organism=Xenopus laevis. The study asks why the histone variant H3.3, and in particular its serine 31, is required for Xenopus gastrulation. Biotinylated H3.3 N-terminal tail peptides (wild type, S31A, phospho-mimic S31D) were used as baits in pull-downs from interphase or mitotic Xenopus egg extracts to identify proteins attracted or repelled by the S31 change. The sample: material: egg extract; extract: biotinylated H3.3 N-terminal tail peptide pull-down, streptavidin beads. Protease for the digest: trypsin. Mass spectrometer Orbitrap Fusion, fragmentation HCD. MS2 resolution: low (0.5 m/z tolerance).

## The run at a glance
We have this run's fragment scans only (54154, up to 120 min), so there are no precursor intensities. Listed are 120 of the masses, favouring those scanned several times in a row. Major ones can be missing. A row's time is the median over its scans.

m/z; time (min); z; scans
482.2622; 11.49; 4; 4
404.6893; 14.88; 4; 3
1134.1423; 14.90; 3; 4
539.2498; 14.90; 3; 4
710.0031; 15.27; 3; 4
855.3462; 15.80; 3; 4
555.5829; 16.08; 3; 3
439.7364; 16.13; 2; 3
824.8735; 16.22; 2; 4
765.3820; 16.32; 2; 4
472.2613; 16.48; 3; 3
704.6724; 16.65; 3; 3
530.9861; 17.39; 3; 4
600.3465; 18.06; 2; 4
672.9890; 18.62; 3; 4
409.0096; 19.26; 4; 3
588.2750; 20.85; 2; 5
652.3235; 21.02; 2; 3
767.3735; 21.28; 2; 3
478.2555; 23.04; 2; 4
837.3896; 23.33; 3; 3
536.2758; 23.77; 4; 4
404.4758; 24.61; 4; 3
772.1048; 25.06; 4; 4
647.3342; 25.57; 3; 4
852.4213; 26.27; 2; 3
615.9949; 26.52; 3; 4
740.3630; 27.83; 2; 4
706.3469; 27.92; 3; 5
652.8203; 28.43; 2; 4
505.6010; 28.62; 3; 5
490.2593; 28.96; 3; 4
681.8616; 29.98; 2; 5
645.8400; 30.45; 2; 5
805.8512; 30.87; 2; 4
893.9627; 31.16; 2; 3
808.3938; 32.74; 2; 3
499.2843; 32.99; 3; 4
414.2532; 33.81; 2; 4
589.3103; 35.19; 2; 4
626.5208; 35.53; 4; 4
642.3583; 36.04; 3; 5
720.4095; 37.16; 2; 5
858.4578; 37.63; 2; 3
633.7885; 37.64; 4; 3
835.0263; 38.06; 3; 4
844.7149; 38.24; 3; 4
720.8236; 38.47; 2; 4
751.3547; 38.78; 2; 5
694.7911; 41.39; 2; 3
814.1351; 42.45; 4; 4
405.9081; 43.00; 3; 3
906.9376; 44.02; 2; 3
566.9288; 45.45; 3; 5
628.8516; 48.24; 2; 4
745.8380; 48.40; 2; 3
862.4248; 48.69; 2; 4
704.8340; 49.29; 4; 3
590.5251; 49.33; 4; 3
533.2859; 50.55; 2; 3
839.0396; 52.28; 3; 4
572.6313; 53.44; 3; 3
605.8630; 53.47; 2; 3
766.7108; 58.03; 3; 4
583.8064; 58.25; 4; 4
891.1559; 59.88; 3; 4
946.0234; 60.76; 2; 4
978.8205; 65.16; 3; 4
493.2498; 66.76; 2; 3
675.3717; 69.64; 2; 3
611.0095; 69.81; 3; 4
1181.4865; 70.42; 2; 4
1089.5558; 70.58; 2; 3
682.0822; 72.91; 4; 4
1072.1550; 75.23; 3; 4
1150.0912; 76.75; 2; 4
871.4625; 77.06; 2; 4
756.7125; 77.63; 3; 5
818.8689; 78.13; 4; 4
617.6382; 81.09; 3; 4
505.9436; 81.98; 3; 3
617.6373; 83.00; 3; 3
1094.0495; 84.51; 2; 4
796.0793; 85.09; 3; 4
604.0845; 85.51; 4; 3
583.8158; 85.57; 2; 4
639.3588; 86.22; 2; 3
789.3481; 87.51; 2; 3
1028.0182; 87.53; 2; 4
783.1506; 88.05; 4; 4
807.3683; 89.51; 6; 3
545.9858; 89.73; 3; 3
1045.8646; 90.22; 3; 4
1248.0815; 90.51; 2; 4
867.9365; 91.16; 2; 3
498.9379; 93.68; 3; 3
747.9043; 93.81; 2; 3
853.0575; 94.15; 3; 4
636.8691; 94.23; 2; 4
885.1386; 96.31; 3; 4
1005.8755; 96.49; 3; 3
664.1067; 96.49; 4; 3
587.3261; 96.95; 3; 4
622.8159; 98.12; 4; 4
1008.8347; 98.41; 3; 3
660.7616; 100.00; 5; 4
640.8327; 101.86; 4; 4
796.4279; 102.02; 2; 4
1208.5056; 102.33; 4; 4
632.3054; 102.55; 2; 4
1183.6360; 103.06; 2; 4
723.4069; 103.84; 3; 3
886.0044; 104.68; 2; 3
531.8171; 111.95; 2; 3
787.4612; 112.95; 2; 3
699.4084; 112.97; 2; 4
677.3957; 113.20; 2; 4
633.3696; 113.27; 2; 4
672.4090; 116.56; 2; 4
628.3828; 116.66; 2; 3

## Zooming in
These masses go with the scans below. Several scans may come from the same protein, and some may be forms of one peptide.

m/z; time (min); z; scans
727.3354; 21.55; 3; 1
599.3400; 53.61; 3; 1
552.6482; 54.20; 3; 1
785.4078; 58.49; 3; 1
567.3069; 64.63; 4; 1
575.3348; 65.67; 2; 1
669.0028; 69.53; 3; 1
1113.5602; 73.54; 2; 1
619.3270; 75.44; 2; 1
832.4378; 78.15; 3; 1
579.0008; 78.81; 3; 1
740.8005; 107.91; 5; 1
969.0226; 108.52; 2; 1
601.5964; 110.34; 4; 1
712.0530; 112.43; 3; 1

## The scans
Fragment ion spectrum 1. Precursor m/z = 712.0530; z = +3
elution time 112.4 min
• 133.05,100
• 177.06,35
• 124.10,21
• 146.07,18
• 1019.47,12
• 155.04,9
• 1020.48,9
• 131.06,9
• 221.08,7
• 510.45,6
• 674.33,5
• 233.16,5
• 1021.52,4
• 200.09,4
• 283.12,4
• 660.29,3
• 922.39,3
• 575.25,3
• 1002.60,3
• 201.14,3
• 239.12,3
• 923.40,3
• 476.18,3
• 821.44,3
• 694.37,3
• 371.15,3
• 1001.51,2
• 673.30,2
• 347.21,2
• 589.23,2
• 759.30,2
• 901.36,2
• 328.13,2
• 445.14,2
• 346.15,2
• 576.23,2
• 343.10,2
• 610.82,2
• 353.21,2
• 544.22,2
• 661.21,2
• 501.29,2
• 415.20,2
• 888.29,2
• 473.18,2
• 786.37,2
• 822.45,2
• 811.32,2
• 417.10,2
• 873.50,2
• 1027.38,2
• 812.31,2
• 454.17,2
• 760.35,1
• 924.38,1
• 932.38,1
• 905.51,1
Ion assignments: {"131.06": "b2²⁺", "233.16": "a2", "347.21": "y3", "476.18": "y4", "510.45": "y9²⁺", "575.25": "y5", "589.23": "b5", "660.29": "b6", "661.21": "b6+i", "674.33": "y6", "759.30": "b7", "760.35": "b7+i", "821.44": "y7", "822.45": "y7+i", "922.39": "y8", "1001.51": "y9-H2O", "1019.47": "y9", "1020.48": "y9+i"}
Best hit: FLEQAAVENLPTFVVELSK (probable, 90%)

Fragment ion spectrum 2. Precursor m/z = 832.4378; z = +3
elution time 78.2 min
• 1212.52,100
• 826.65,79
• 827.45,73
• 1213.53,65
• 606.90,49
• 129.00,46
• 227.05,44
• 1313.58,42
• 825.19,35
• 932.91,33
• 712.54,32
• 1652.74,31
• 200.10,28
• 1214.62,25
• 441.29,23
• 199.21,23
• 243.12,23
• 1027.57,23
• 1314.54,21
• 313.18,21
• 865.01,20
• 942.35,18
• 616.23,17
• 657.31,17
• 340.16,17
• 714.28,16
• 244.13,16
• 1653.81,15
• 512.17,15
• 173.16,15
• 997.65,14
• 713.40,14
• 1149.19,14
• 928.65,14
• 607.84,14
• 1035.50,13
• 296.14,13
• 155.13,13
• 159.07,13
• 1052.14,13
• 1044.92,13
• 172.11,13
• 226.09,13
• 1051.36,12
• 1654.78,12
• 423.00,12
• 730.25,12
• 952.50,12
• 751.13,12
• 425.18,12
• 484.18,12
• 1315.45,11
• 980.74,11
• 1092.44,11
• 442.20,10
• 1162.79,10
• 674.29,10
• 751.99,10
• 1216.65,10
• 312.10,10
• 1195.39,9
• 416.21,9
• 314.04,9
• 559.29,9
Ion assignments: {"200.10": "b2", "296.14": "b3-NH3", "313.18": "b3", "416.21": "y3", "425.18": "b4-NH3", "512.17": "b5-NH3", "606.90": "y10²⁺", "616.23": "y5 or b6", "657.31": "y11²⁺", "714.28": "y12²⁺", "730.25": "b7", "1027.57": "y18²⁺", "1051.36": "b10-H2O", "1092.44": "y19²⁺", "1212.52": "y10", "1213.53": "y10+i", "1313.58": "y11", "1314.54": "y11+i", "1652.74": "y14", "1653.81": "y14+i"}
Best hit: QALESSNLPEITPEEQLAEKLR (probable, 90%)

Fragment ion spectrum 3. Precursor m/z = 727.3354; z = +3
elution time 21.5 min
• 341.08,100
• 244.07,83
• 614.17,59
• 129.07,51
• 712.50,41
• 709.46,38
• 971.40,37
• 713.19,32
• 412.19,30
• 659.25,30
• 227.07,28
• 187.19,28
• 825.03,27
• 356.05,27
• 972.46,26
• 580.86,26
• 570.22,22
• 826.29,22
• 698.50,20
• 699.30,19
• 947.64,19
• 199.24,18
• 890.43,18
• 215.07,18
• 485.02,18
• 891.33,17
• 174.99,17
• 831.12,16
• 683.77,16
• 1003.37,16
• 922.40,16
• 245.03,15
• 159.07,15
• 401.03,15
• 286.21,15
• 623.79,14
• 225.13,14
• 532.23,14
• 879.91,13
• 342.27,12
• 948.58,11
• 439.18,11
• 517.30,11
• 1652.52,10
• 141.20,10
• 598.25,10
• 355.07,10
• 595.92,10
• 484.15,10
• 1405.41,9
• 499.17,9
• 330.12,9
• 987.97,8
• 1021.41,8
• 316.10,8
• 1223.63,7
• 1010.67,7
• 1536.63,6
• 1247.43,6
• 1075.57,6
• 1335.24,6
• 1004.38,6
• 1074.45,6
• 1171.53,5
Ion assignments: {"129.07": "y1-H2O", "159.07": "a2", "187.19": "b2", "227.07": "y2-NH3", "244.07": "y2", "286.21": "b3", "341.08": "y10³⁺ or y3-H2O", "401.03": "b4", "532.23": "b5", "570.22": "y6", "623.79": "y12²⁺", "659.25": "y13²⁺", "698.50": "y7", "825.03": "y16²⁺", "890.43": "y17²⁺", "922.40": "y9", "1021.41": "y10"}
Best hit: ADVDMDTDAPQVSHKPGGDPK (secure, 99%)

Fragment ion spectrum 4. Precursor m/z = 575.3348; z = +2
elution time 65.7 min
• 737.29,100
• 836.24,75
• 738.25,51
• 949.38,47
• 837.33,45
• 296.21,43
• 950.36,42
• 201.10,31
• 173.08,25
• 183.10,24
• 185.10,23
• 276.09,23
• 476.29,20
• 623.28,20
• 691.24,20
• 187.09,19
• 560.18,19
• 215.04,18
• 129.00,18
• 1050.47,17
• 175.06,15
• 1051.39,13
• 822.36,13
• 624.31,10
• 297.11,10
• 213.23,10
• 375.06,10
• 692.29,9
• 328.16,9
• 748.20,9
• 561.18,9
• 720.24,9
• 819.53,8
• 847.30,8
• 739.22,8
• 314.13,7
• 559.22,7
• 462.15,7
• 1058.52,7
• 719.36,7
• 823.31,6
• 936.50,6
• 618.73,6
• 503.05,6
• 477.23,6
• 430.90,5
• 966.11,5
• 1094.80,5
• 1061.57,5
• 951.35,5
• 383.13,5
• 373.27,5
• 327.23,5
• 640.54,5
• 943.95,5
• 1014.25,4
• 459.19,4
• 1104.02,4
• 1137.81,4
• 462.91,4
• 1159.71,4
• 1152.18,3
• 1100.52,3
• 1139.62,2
Ion assignments: {"173.08": "a2", "175.06": "y1", "183.10": "b2-H2O", "201.10": "b2", "276.09": "y2", "296.21": "b3-H2O", "314.13": "b3", "375.06": "y3", "459.19": "y4-NH3", "476.29": "y4", "477.23": "y4+i", "623.28": "y5", "624.31": "y5+i", "719.36": "y6-H2O", "720.24": "y6-NH3", "737.29": "y6", "738.25": "y6+i", "836.24": "y7", "837.33": "y7+i", "949.38": "y8", "1050.47": "y9", "1051.39": "y9+i"}
Best hit: VTLVNFTVTR (secure, 99%)

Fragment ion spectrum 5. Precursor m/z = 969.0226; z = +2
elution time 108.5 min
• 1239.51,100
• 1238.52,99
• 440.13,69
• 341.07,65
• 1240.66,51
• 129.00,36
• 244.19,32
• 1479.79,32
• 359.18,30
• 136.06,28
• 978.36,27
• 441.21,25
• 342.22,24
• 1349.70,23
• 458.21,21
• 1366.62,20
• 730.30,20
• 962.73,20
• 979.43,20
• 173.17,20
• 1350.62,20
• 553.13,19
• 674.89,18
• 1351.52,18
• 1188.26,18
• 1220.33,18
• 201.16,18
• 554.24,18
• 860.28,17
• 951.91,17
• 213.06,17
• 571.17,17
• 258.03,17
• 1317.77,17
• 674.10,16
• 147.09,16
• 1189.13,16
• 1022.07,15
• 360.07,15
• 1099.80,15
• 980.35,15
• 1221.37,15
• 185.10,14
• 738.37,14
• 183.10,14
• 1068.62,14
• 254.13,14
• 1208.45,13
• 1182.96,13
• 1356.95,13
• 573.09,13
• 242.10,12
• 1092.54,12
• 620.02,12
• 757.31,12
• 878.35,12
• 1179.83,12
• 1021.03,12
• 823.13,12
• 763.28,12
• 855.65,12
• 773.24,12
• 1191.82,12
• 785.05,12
Ion assignments: {"129.00": "y1-H2O", "136.06": "imm Y", "147.09": "y1", "242.10": "y2-H2O", "258.03": "b3", "341.07": "b4-H2O or y3-H2O", "359.18": "y3 or b4", "440.13": "b5-H2O", "441.21": "b5-H2O+i", "458.21": "b5", "553.13": "b6-H2O", "571.17": "b6", "620.02": "y11²⁺", "730.30": "y7", "978.36": "y9", "979.43": "y9+i", "1238.52": "y11", "1349.70": "y12-NH3", "1350.62": "y12-NH3+i", "1366.62": "y12", "1479.79": "y13"}
Best hit: DAATVLQPYFTSNGLVIK (probable, 90%)

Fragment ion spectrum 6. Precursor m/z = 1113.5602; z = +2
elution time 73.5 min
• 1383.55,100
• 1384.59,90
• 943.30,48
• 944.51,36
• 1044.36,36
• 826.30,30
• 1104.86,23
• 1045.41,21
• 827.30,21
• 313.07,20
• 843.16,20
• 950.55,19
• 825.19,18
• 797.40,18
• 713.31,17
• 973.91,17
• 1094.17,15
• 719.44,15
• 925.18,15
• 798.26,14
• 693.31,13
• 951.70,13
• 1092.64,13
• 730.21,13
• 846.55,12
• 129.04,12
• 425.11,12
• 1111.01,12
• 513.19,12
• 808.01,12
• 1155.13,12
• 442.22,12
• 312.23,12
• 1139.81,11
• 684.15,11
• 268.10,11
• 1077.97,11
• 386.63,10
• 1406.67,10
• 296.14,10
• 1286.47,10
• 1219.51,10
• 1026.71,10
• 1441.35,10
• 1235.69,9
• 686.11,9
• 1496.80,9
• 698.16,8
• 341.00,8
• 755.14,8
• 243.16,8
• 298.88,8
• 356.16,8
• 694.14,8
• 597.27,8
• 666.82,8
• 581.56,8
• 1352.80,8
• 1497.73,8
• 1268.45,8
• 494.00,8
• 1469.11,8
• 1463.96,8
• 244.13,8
Compared with scan 2, this peptide measures about 269.19 Da lighter. Recurring here: scan 2's b3 and b7. Shifted by that mass: that scan's y10 to 943.30 (y8 here), y11 to 1044.36 (y9 here), y14 to 1383.55 (y12 here).
Ion assignments: {"129.04": "y1-H2O", "296.14": "b3-NH3", "313.07": "b3", "425.11": "b4-NH3", "442.22": "b4 or y4-H2O", "713.31": "b7-NH3", "730.21": "b7", "825.19": "b8-H2O", "826.30": "b8-NH3", "843.16": "b8", "943.30": "y8", "1044.36": "y9", "1045.41": "y9+i", "1268.45": "y11-H2O", "1286.47": "y11", "1383.55": "y12", "1384.59": "y12+i", "1496.80": "y13", "1497.73": "y13+i"}
Best hit: QALESSNLPEITPEEQLAEK (probable, 90%)

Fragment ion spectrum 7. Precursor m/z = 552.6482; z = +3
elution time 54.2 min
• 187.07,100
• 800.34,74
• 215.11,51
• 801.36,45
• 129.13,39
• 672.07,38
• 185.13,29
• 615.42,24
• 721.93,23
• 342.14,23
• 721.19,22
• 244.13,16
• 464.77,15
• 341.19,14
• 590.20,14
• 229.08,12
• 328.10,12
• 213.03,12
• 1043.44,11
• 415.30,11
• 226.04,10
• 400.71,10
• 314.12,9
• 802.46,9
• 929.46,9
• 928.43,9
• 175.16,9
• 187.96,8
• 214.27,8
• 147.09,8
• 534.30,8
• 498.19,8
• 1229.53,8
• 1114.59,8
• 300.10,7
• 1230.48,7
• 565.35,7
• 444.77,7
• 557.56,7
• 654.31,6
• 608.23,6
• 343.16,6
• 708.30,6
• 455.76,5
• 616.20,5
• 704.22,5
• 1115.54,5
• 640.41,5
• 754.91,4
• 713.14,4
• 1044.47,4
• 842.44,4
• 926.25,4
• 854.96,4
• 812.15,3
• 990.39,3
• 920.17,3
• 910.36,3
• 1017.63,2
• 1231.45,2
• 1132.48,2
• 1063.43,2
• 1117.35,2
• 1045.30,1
Ion assignments: {"175.16": "y1", "187.07": "a2", "215.11": "b2", "314.12": "b3", "400.71": "y7²⁺", "455.76": "y8-H2O²⁺", "464.77": "y8²⁺", "534.30": "b10²⁺", "590.20": "y5", "615.42": "y11²⁺", "672.07": "y12²⁺", "721.19": "y13²⁺", "800.34": "y7", "801.36": "y7+i", "928.43": "y8", "1043.44": "y9", "1044.47": "y9+i", "1114.59": "y10", "1115.54": "y10+i", "1229.53": "y11", "1230.48": "y11+i"}
Best hit: TLVIDADKPISSQLR (secure, 99%)

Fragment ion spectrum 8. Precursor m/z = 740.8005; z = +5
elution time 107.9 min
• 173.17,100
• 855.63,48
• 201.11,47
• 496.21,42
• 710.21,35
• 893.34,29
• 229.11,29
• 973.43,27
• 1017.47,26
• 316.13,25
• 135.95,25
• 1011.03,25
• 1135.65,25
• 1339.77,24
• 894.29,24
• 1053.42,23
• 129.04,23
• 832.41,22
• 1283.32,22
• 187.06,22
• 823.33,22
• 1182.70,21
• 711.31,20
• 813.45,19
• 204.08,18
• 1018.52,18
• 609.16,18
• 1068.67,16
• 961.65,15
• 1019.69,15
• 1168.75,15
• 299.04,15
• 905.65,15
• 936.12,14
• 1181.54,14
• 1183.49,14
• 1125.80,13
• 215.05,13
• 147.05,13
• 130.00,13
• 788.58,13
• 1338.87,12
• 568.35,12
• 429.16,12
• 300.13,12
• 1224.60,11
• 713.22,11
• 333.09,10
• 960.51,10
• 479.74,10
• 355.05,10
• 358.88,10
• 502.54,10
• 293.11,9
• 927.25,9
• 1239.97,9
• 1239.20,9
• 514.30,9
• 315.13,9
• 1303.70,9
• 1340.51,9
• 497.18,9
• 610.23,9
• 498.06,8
Ion assignments: {"129.04": "y1-H2O", "135.95": "imm Y", "147.05": "y1", "173.17": "a2", "187.06": "y2-NH3", "201.11": "b2", "204.08": "y2", "315.13": "y3-H2O", "316.13": "b3", "333.09": "y3", "429.16": "b4", "496.21": "y4", "497.18": "y4+i", "514.30": "a5", "568.35": "y10²⁺", "609.16": "y5", "610.23": "y5+i", "710.21": "y6", "711.31": "y6+i", "823.33": "y7", "855.63": "b23³⁺", "936.12": "b25³⁺", "1135.65": "y10", "1182.70": "b21²⁺"}
Best hit: SIDLLTDWEKTKPVAGNLRPEEALQALTIYEGK with an M+1 precursor (probable, 95%)

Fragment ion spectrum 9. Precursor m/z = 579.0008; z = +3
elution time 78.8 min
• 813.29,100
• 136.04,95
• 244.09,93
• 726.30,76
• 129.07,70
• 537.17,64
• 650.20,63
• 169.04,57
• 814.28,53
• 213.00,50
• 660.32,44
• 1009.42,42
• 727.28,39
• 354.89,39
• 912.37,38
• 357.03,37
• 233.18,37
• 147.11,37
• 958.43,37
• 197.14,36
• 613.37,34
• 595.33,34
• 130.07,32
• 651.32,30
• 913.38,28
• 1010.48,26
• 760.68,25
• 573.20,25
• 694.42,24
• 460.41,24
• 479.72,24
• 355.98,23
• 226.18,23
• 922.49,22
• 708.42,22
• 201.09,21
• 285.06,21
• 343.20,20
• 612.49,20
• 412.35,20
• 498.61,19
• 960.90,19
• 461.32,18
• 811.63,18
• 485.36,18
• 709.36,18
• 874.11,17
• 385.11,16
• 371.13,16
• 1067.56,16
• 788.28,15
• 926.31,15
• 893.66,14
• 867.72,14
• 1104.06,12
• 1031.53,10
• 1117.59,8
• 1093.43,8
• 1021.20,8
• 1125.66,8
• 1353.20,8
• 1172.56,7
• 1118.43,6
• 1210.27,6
Ion assignments: {"136.04": "imm Y", "385.11": "a4", "412.35": "b8²⁺", "537.17": "y4", "573.20": "precursor-H2O³⁺", "612.49": "y10²⁺", "613.37": "b6", "650.20": "y5", "651.32": "y5+i", "726.30": "b7", "727.28": "b7+i", "813.29": "y6", "814.28": "y6+i", "912.37": "y7", "913.38": "y7+i", "922.49": "b9", "1009.42": "y8", "1010.48": "y8+i", "1067.56": "b10-H2O"}
Best hit: KANVVTLPVYLNFTR (secure, 99%)

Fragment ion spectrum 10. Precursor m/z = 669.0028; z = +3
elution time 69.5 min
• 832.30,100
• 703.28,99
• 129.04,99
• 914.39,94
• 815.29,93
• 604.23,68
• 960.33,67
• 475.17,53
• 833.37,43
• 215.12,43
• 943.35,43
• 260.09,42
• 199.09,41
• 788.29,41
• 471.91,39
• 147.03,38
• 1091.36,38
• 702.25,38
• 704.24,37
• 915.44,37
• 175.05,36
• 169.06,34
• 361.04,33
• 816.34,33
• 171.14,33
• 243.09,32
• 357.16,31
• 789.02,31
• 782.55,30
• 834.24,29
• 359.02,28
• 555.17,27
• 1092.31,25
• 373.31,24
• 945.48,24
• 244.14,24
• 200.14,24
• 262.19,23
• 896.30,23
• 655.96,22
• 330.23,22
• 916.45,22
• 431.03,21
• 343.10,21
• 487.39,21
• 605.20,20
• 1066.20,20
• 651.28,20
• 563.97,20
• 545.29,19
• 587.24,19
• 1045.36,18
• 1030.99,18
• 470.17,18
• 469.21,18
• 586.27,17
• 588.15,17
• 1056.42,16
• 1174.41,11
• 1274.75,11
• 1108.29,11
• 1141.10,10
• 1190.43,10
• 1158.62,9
Ion assignments: {"175.05": "y1", "262.19": "y2", "343.10": "y3-H2O", "357.16": "b3", "361.04": "y3", "469.21": "b4-NH3", "475.17": "y4", "586.27": "y5-H2O", "604.23": "y5", "605.20": "y5+i", "702.25": "b6", "703.28": "y6", "704.24": "y6+i", "815.29": "b7", "816.34": "b7+i", "832.30": "y7", "833.37": "y7+i", "914.39": "b8", "915.44": "b8+i", "960.33": "y8", "1045.36": "b9", "1091.36": "y9", "1092.31": "y9+i", "1190.43": "y10"}
Best hit: KVEETDLVMQEVENVSR (secure, 99%)

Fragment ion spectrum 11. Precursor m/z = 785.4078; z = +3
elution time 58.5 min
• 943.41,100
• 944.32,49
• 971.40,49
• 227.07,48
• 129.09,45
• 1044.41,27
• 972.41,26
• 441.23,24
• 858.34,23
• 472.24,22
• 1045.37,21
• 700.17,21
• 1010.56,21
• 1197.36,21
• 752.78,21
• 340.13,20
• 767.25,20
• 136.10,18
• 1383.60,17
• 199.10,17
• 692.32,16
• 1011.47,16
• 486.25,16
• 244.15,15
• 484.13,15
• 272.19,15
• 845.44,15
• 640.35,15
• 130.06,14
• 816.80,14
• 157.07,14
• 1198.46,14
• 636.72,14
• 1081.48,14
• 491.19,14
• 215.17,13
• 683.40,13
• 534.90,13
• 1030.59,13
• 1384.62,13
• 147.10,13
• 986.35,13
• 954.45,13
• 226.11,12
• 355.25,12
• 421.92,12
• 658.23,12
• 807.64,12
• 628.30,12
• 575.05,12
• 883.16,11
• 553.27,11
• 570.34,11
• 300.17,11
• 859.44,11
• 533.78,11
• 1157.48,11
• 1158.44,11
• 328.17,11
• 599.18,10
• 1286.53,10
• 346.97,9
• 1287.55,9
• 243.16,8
Compared with scan 6, the neutral mass is about 128.10 Da heavier. The peaks in common include that scan's y8, y9, y11 and y12. Shifted by that mass: scan 6's b3 to 441.23 (b4 here), b7 to 858.34 (b8 here), b8 to 971.40 (b9 here).
Ion assignments: {"129.09": "b2²⁺ or y1-H2O", "147.10": "y1", "300.17": "a3", "328.17": "b3", "346.97": "y3", "441.23": "b4", "472.24": "y8²⁺", "486.25": "b9²⁺", "534.90": "b10²⁺", "599.18": "b11²⁺", "683.40": "y12-H2O²⁺", "692.32": "y12²⁺", "858.34": "b8", "859.44": "b8+i", "943.41": "y8", "944.32": "y8+i", "954.45": "b9-NH3", "971.40": "b9", "972.41": "b9+i", "1044.41": "y9", "1045.37": "y9+i", "1157.48": "y10", "1286.53": "y11", "1287.55": "y11+i", "1383.60": "y12", "1384.62": "y12+i"}
Best hit: KQALESSNLPEITPEEQLAEK (secure, 99%)

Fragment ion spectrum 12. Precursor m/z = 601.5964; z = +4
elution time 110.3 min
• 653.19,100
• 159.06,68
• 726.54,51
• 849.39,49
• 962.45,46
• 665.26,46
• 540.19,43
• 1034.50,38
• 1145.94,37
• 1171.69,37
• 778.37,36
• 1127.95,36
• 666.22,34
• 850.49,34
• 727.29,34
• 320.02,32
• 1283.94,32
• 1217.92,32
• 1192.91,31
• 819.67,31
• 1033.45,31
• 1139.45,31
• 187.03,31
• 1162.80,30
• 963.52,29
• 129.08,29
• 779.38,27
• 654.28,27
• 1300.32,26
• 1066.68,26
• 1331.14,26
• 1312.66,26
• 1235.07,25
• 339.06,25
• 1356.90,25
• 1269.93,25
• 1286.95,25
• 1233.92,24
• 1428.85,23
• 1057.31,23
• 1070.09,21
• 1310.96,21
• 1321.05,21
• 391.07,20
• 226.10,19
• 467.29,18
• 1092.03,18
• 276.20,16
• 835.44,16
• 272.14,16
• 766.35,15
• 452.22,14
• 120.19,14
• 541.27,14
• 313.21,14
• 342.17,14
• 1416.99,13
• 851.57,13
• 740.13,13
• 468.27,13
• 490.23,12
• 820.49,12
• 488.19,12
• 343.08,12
Ion assignments: {"159.06": "a2", "187.03": "b2", "276.20": "y4²⁺", "540.19": "b5", "541.27": "b5+i", "653.19": "y13²⁺ or b6", "665.26": "y6", "726.54": "y14²⁺", "766.35": "b7", "778.37": "y7", "819.67": "y16²⁺", "835.44": "b8-H2O", "849.39": "y8", "850.49": "y8+i", "962.45": "y9", "963.52": "y9+i", "1033.45": "y10"}
Best hit: SVKPQILSVFGDVALAIGGEFKK (secure, 99%)

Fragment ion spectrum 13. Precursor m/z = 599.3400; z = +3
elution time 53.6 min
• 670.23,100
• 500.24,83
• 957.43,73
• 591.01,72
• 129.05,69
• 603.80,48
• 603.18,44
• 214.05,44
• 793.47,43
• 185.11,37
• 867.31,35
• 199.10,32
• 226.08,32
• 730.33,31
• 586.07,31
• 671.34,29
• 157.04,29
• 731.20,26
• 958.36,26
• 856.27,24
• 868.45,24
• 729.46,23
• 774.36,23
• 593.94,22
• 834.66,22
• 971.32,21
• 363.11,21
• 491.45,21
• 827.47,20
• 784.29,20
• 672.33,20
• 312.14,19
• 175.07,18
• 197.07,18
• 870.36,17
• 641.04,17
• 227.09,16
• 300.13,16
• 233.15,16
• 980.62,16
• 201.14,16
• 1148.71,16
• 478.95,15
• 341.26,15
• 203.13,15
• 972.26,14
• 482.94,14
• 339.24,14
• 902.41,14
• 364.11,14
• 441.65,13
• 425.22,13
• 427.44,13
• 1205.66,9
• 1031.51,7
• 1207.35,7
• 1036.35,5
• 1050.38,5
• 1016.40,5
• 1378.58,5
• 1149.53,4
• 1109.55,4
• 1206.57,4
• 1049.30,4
Ion assignments: {"157.04": "y1-H2O", "175.07": "y1", "425.22": "y7-H2O²⁺", "591.01": "b5", "603.80": "y10²⁺", "641.04": "b11²⁺", "670.23": "b6-H2O", "671.34": "b6-H2O+i", "730.33": "y6", "834.66": "y14²⁺", "867.31": "y7", "868.45": "y7+i", "980.62": "y8", "1049.30": "b9-NH3", "1205.66": "y10", "1206.57": "y10+i"}
Best hit: KFLSDPQIHTILVER (secure, 99%)

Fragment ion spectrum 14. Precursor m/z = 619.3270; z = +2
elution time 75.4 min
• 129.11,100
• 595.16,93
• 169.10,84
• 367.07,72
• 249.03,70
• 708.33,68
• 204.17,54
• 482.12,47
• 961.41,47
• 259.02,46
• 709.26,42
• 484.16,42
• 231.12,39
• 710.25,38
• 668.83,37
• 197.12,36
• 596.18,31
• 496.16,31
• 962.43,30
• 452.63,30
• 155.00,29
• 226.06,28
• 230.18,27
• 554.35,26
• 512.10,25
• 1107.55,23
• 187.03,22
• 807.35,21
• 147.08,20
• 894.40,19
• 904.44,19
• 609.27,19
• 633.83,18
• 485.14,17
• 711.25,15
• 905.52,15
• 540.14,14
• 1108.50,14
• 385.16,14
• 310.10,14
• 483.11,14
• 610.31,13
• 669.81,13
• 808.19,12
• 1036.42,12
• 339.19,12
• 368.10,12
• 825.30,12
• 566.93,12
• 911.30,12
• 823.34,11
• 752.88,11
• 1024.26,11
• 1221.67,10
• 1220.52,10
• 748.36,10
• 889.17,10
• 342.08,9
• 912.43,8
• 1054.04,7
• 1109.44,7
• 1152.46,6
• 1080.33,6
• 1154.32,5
Ion assignments: {"147.08": "y1", "187.03": "y2-NH3", "204.17": "y2", "249.03": "a2", "259.02": "b2-H2O", "367.07": "y3", "368.10": "y3+i", "452.63": "y8²⁺", "482.12": "y4", "483.11": "y4+i", "512.10": "b5-H2O", "595.16": "y5", "596.18": "y5+i", "708.33": "y6", "807.35": "y7", "808.19": "y7+i", "904.44": "y8", "961.41": "y9", "962.43": "y9+i", "1108.50": "y10", "1109.44": "y10+i"}
Best hit: EFGPVIIDYGK (secure, 99%)

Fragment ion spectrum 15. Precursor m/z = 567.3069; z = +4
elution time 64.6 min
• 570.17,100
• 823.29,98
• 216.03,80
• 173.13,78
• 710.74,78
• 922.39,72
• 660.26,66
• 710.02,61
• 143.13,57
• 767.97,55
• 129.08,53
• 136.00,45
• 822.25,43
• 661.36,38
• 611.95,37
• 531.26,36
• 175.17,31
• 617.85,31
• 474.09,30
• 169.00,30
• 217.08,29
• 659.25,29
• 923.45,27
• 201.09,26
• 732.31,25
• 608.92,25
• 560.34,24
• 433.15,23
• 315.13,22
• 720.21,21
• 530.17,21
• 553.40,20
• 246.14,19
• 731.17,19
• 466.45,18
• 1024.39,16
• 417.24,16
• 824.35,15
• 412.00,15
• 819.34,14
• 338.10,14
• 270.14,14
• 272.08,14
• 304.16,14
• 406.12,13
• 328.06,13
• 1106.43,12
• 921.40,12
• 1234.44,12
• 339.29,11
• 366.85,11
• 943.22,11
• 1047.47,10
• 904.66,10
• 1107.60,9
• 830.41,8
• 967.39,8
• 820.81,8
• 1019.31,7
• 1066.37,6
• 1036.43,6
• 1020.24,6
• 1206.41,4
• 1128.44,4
Ion assignments: nothing assigned
Best hit: no confident match

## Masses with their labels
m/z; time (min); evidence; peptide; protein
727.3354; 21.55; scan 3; ADVDMDTDAPQVSHKPGGDPK; Cytoplasmic dynein 1 heavy chain 1 (A0A974H5A4)
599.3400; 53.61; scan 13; KFLSDPQIHTILVER; Cytoplasmic dynein 1 heavy chain 1 (A0A974H5A4)
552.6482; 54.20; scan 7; TLVIDADKPISSQLR; Cytoplasmic dynein 1 heavy chain 1 (A0A974H5A4)
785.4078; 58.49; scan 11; KQALESSNLPEITPEEQLAEK; eif3j
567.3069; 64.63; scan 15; not assigned; -
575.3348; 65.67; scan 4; VTLVNFTVTR; Cytoplasmic dynein 1 heavy chain 1 (A0A974H5A4)
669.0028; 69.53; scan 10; KVEETDLVMQEVENVSR; Cytoplasmic dynein 1 heavy chain 1 (A0A974H5A4)
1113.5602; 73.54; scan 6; QALESSNLPEITPEEQLAEK; eif3j
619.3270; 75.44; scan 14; EFGPVIIDYGK; Cytoplasmic dynein 1 heavy chain 1 (A0A974H5A4)
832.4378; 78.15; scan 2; QALESSNLPEITPEEQLAEKLR; eif3j
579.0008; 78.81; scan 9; KANVVTLPVYLNFTR; Cytoplasmic dynein 1 heavy chain 1 (A0A974H5A4)
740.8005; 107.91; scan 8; SIDLLTDWEKTKPVAGNLRPEEALQALTIYEGK with an M+1 precursor; Cytoplasmic dynein 1 heavy chain 1 (A0A974H5A4)
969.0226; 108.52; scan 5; DAATVLQPYFTSNGLVIK; a variant or close relative of Cytoplasmic dynein 1 heavy chain 1 (A0A974H5A4)
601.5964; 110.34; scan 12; SVKPQILSVFGDVALAIGGEFKK; kpnb1
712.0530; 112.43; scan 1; FLEQAAVENLPTFVVELSK; kpnb1

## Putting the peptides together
- Scans 1 and 12: 2 peptides of Importin subunit beta (kpnb1, P52297). These scans cover residues 24-42 and 708-730 of its 876 residues.
- Scans 2, 6 and 11: 3 peptides of Eukaryotic translation initiation factor 3 subunit J (eif3j, Q6INR1). These scans cover residues 93-115 of its 255 residues.
- Scans 3, 4, 5, 7, 8, 9, 10, 13 and 14: 9 peptides of Cytoplasmic dynein 1 heavy chain 1 (XELAEV_18041192mg, A0A974H5A4) or of its close relatives.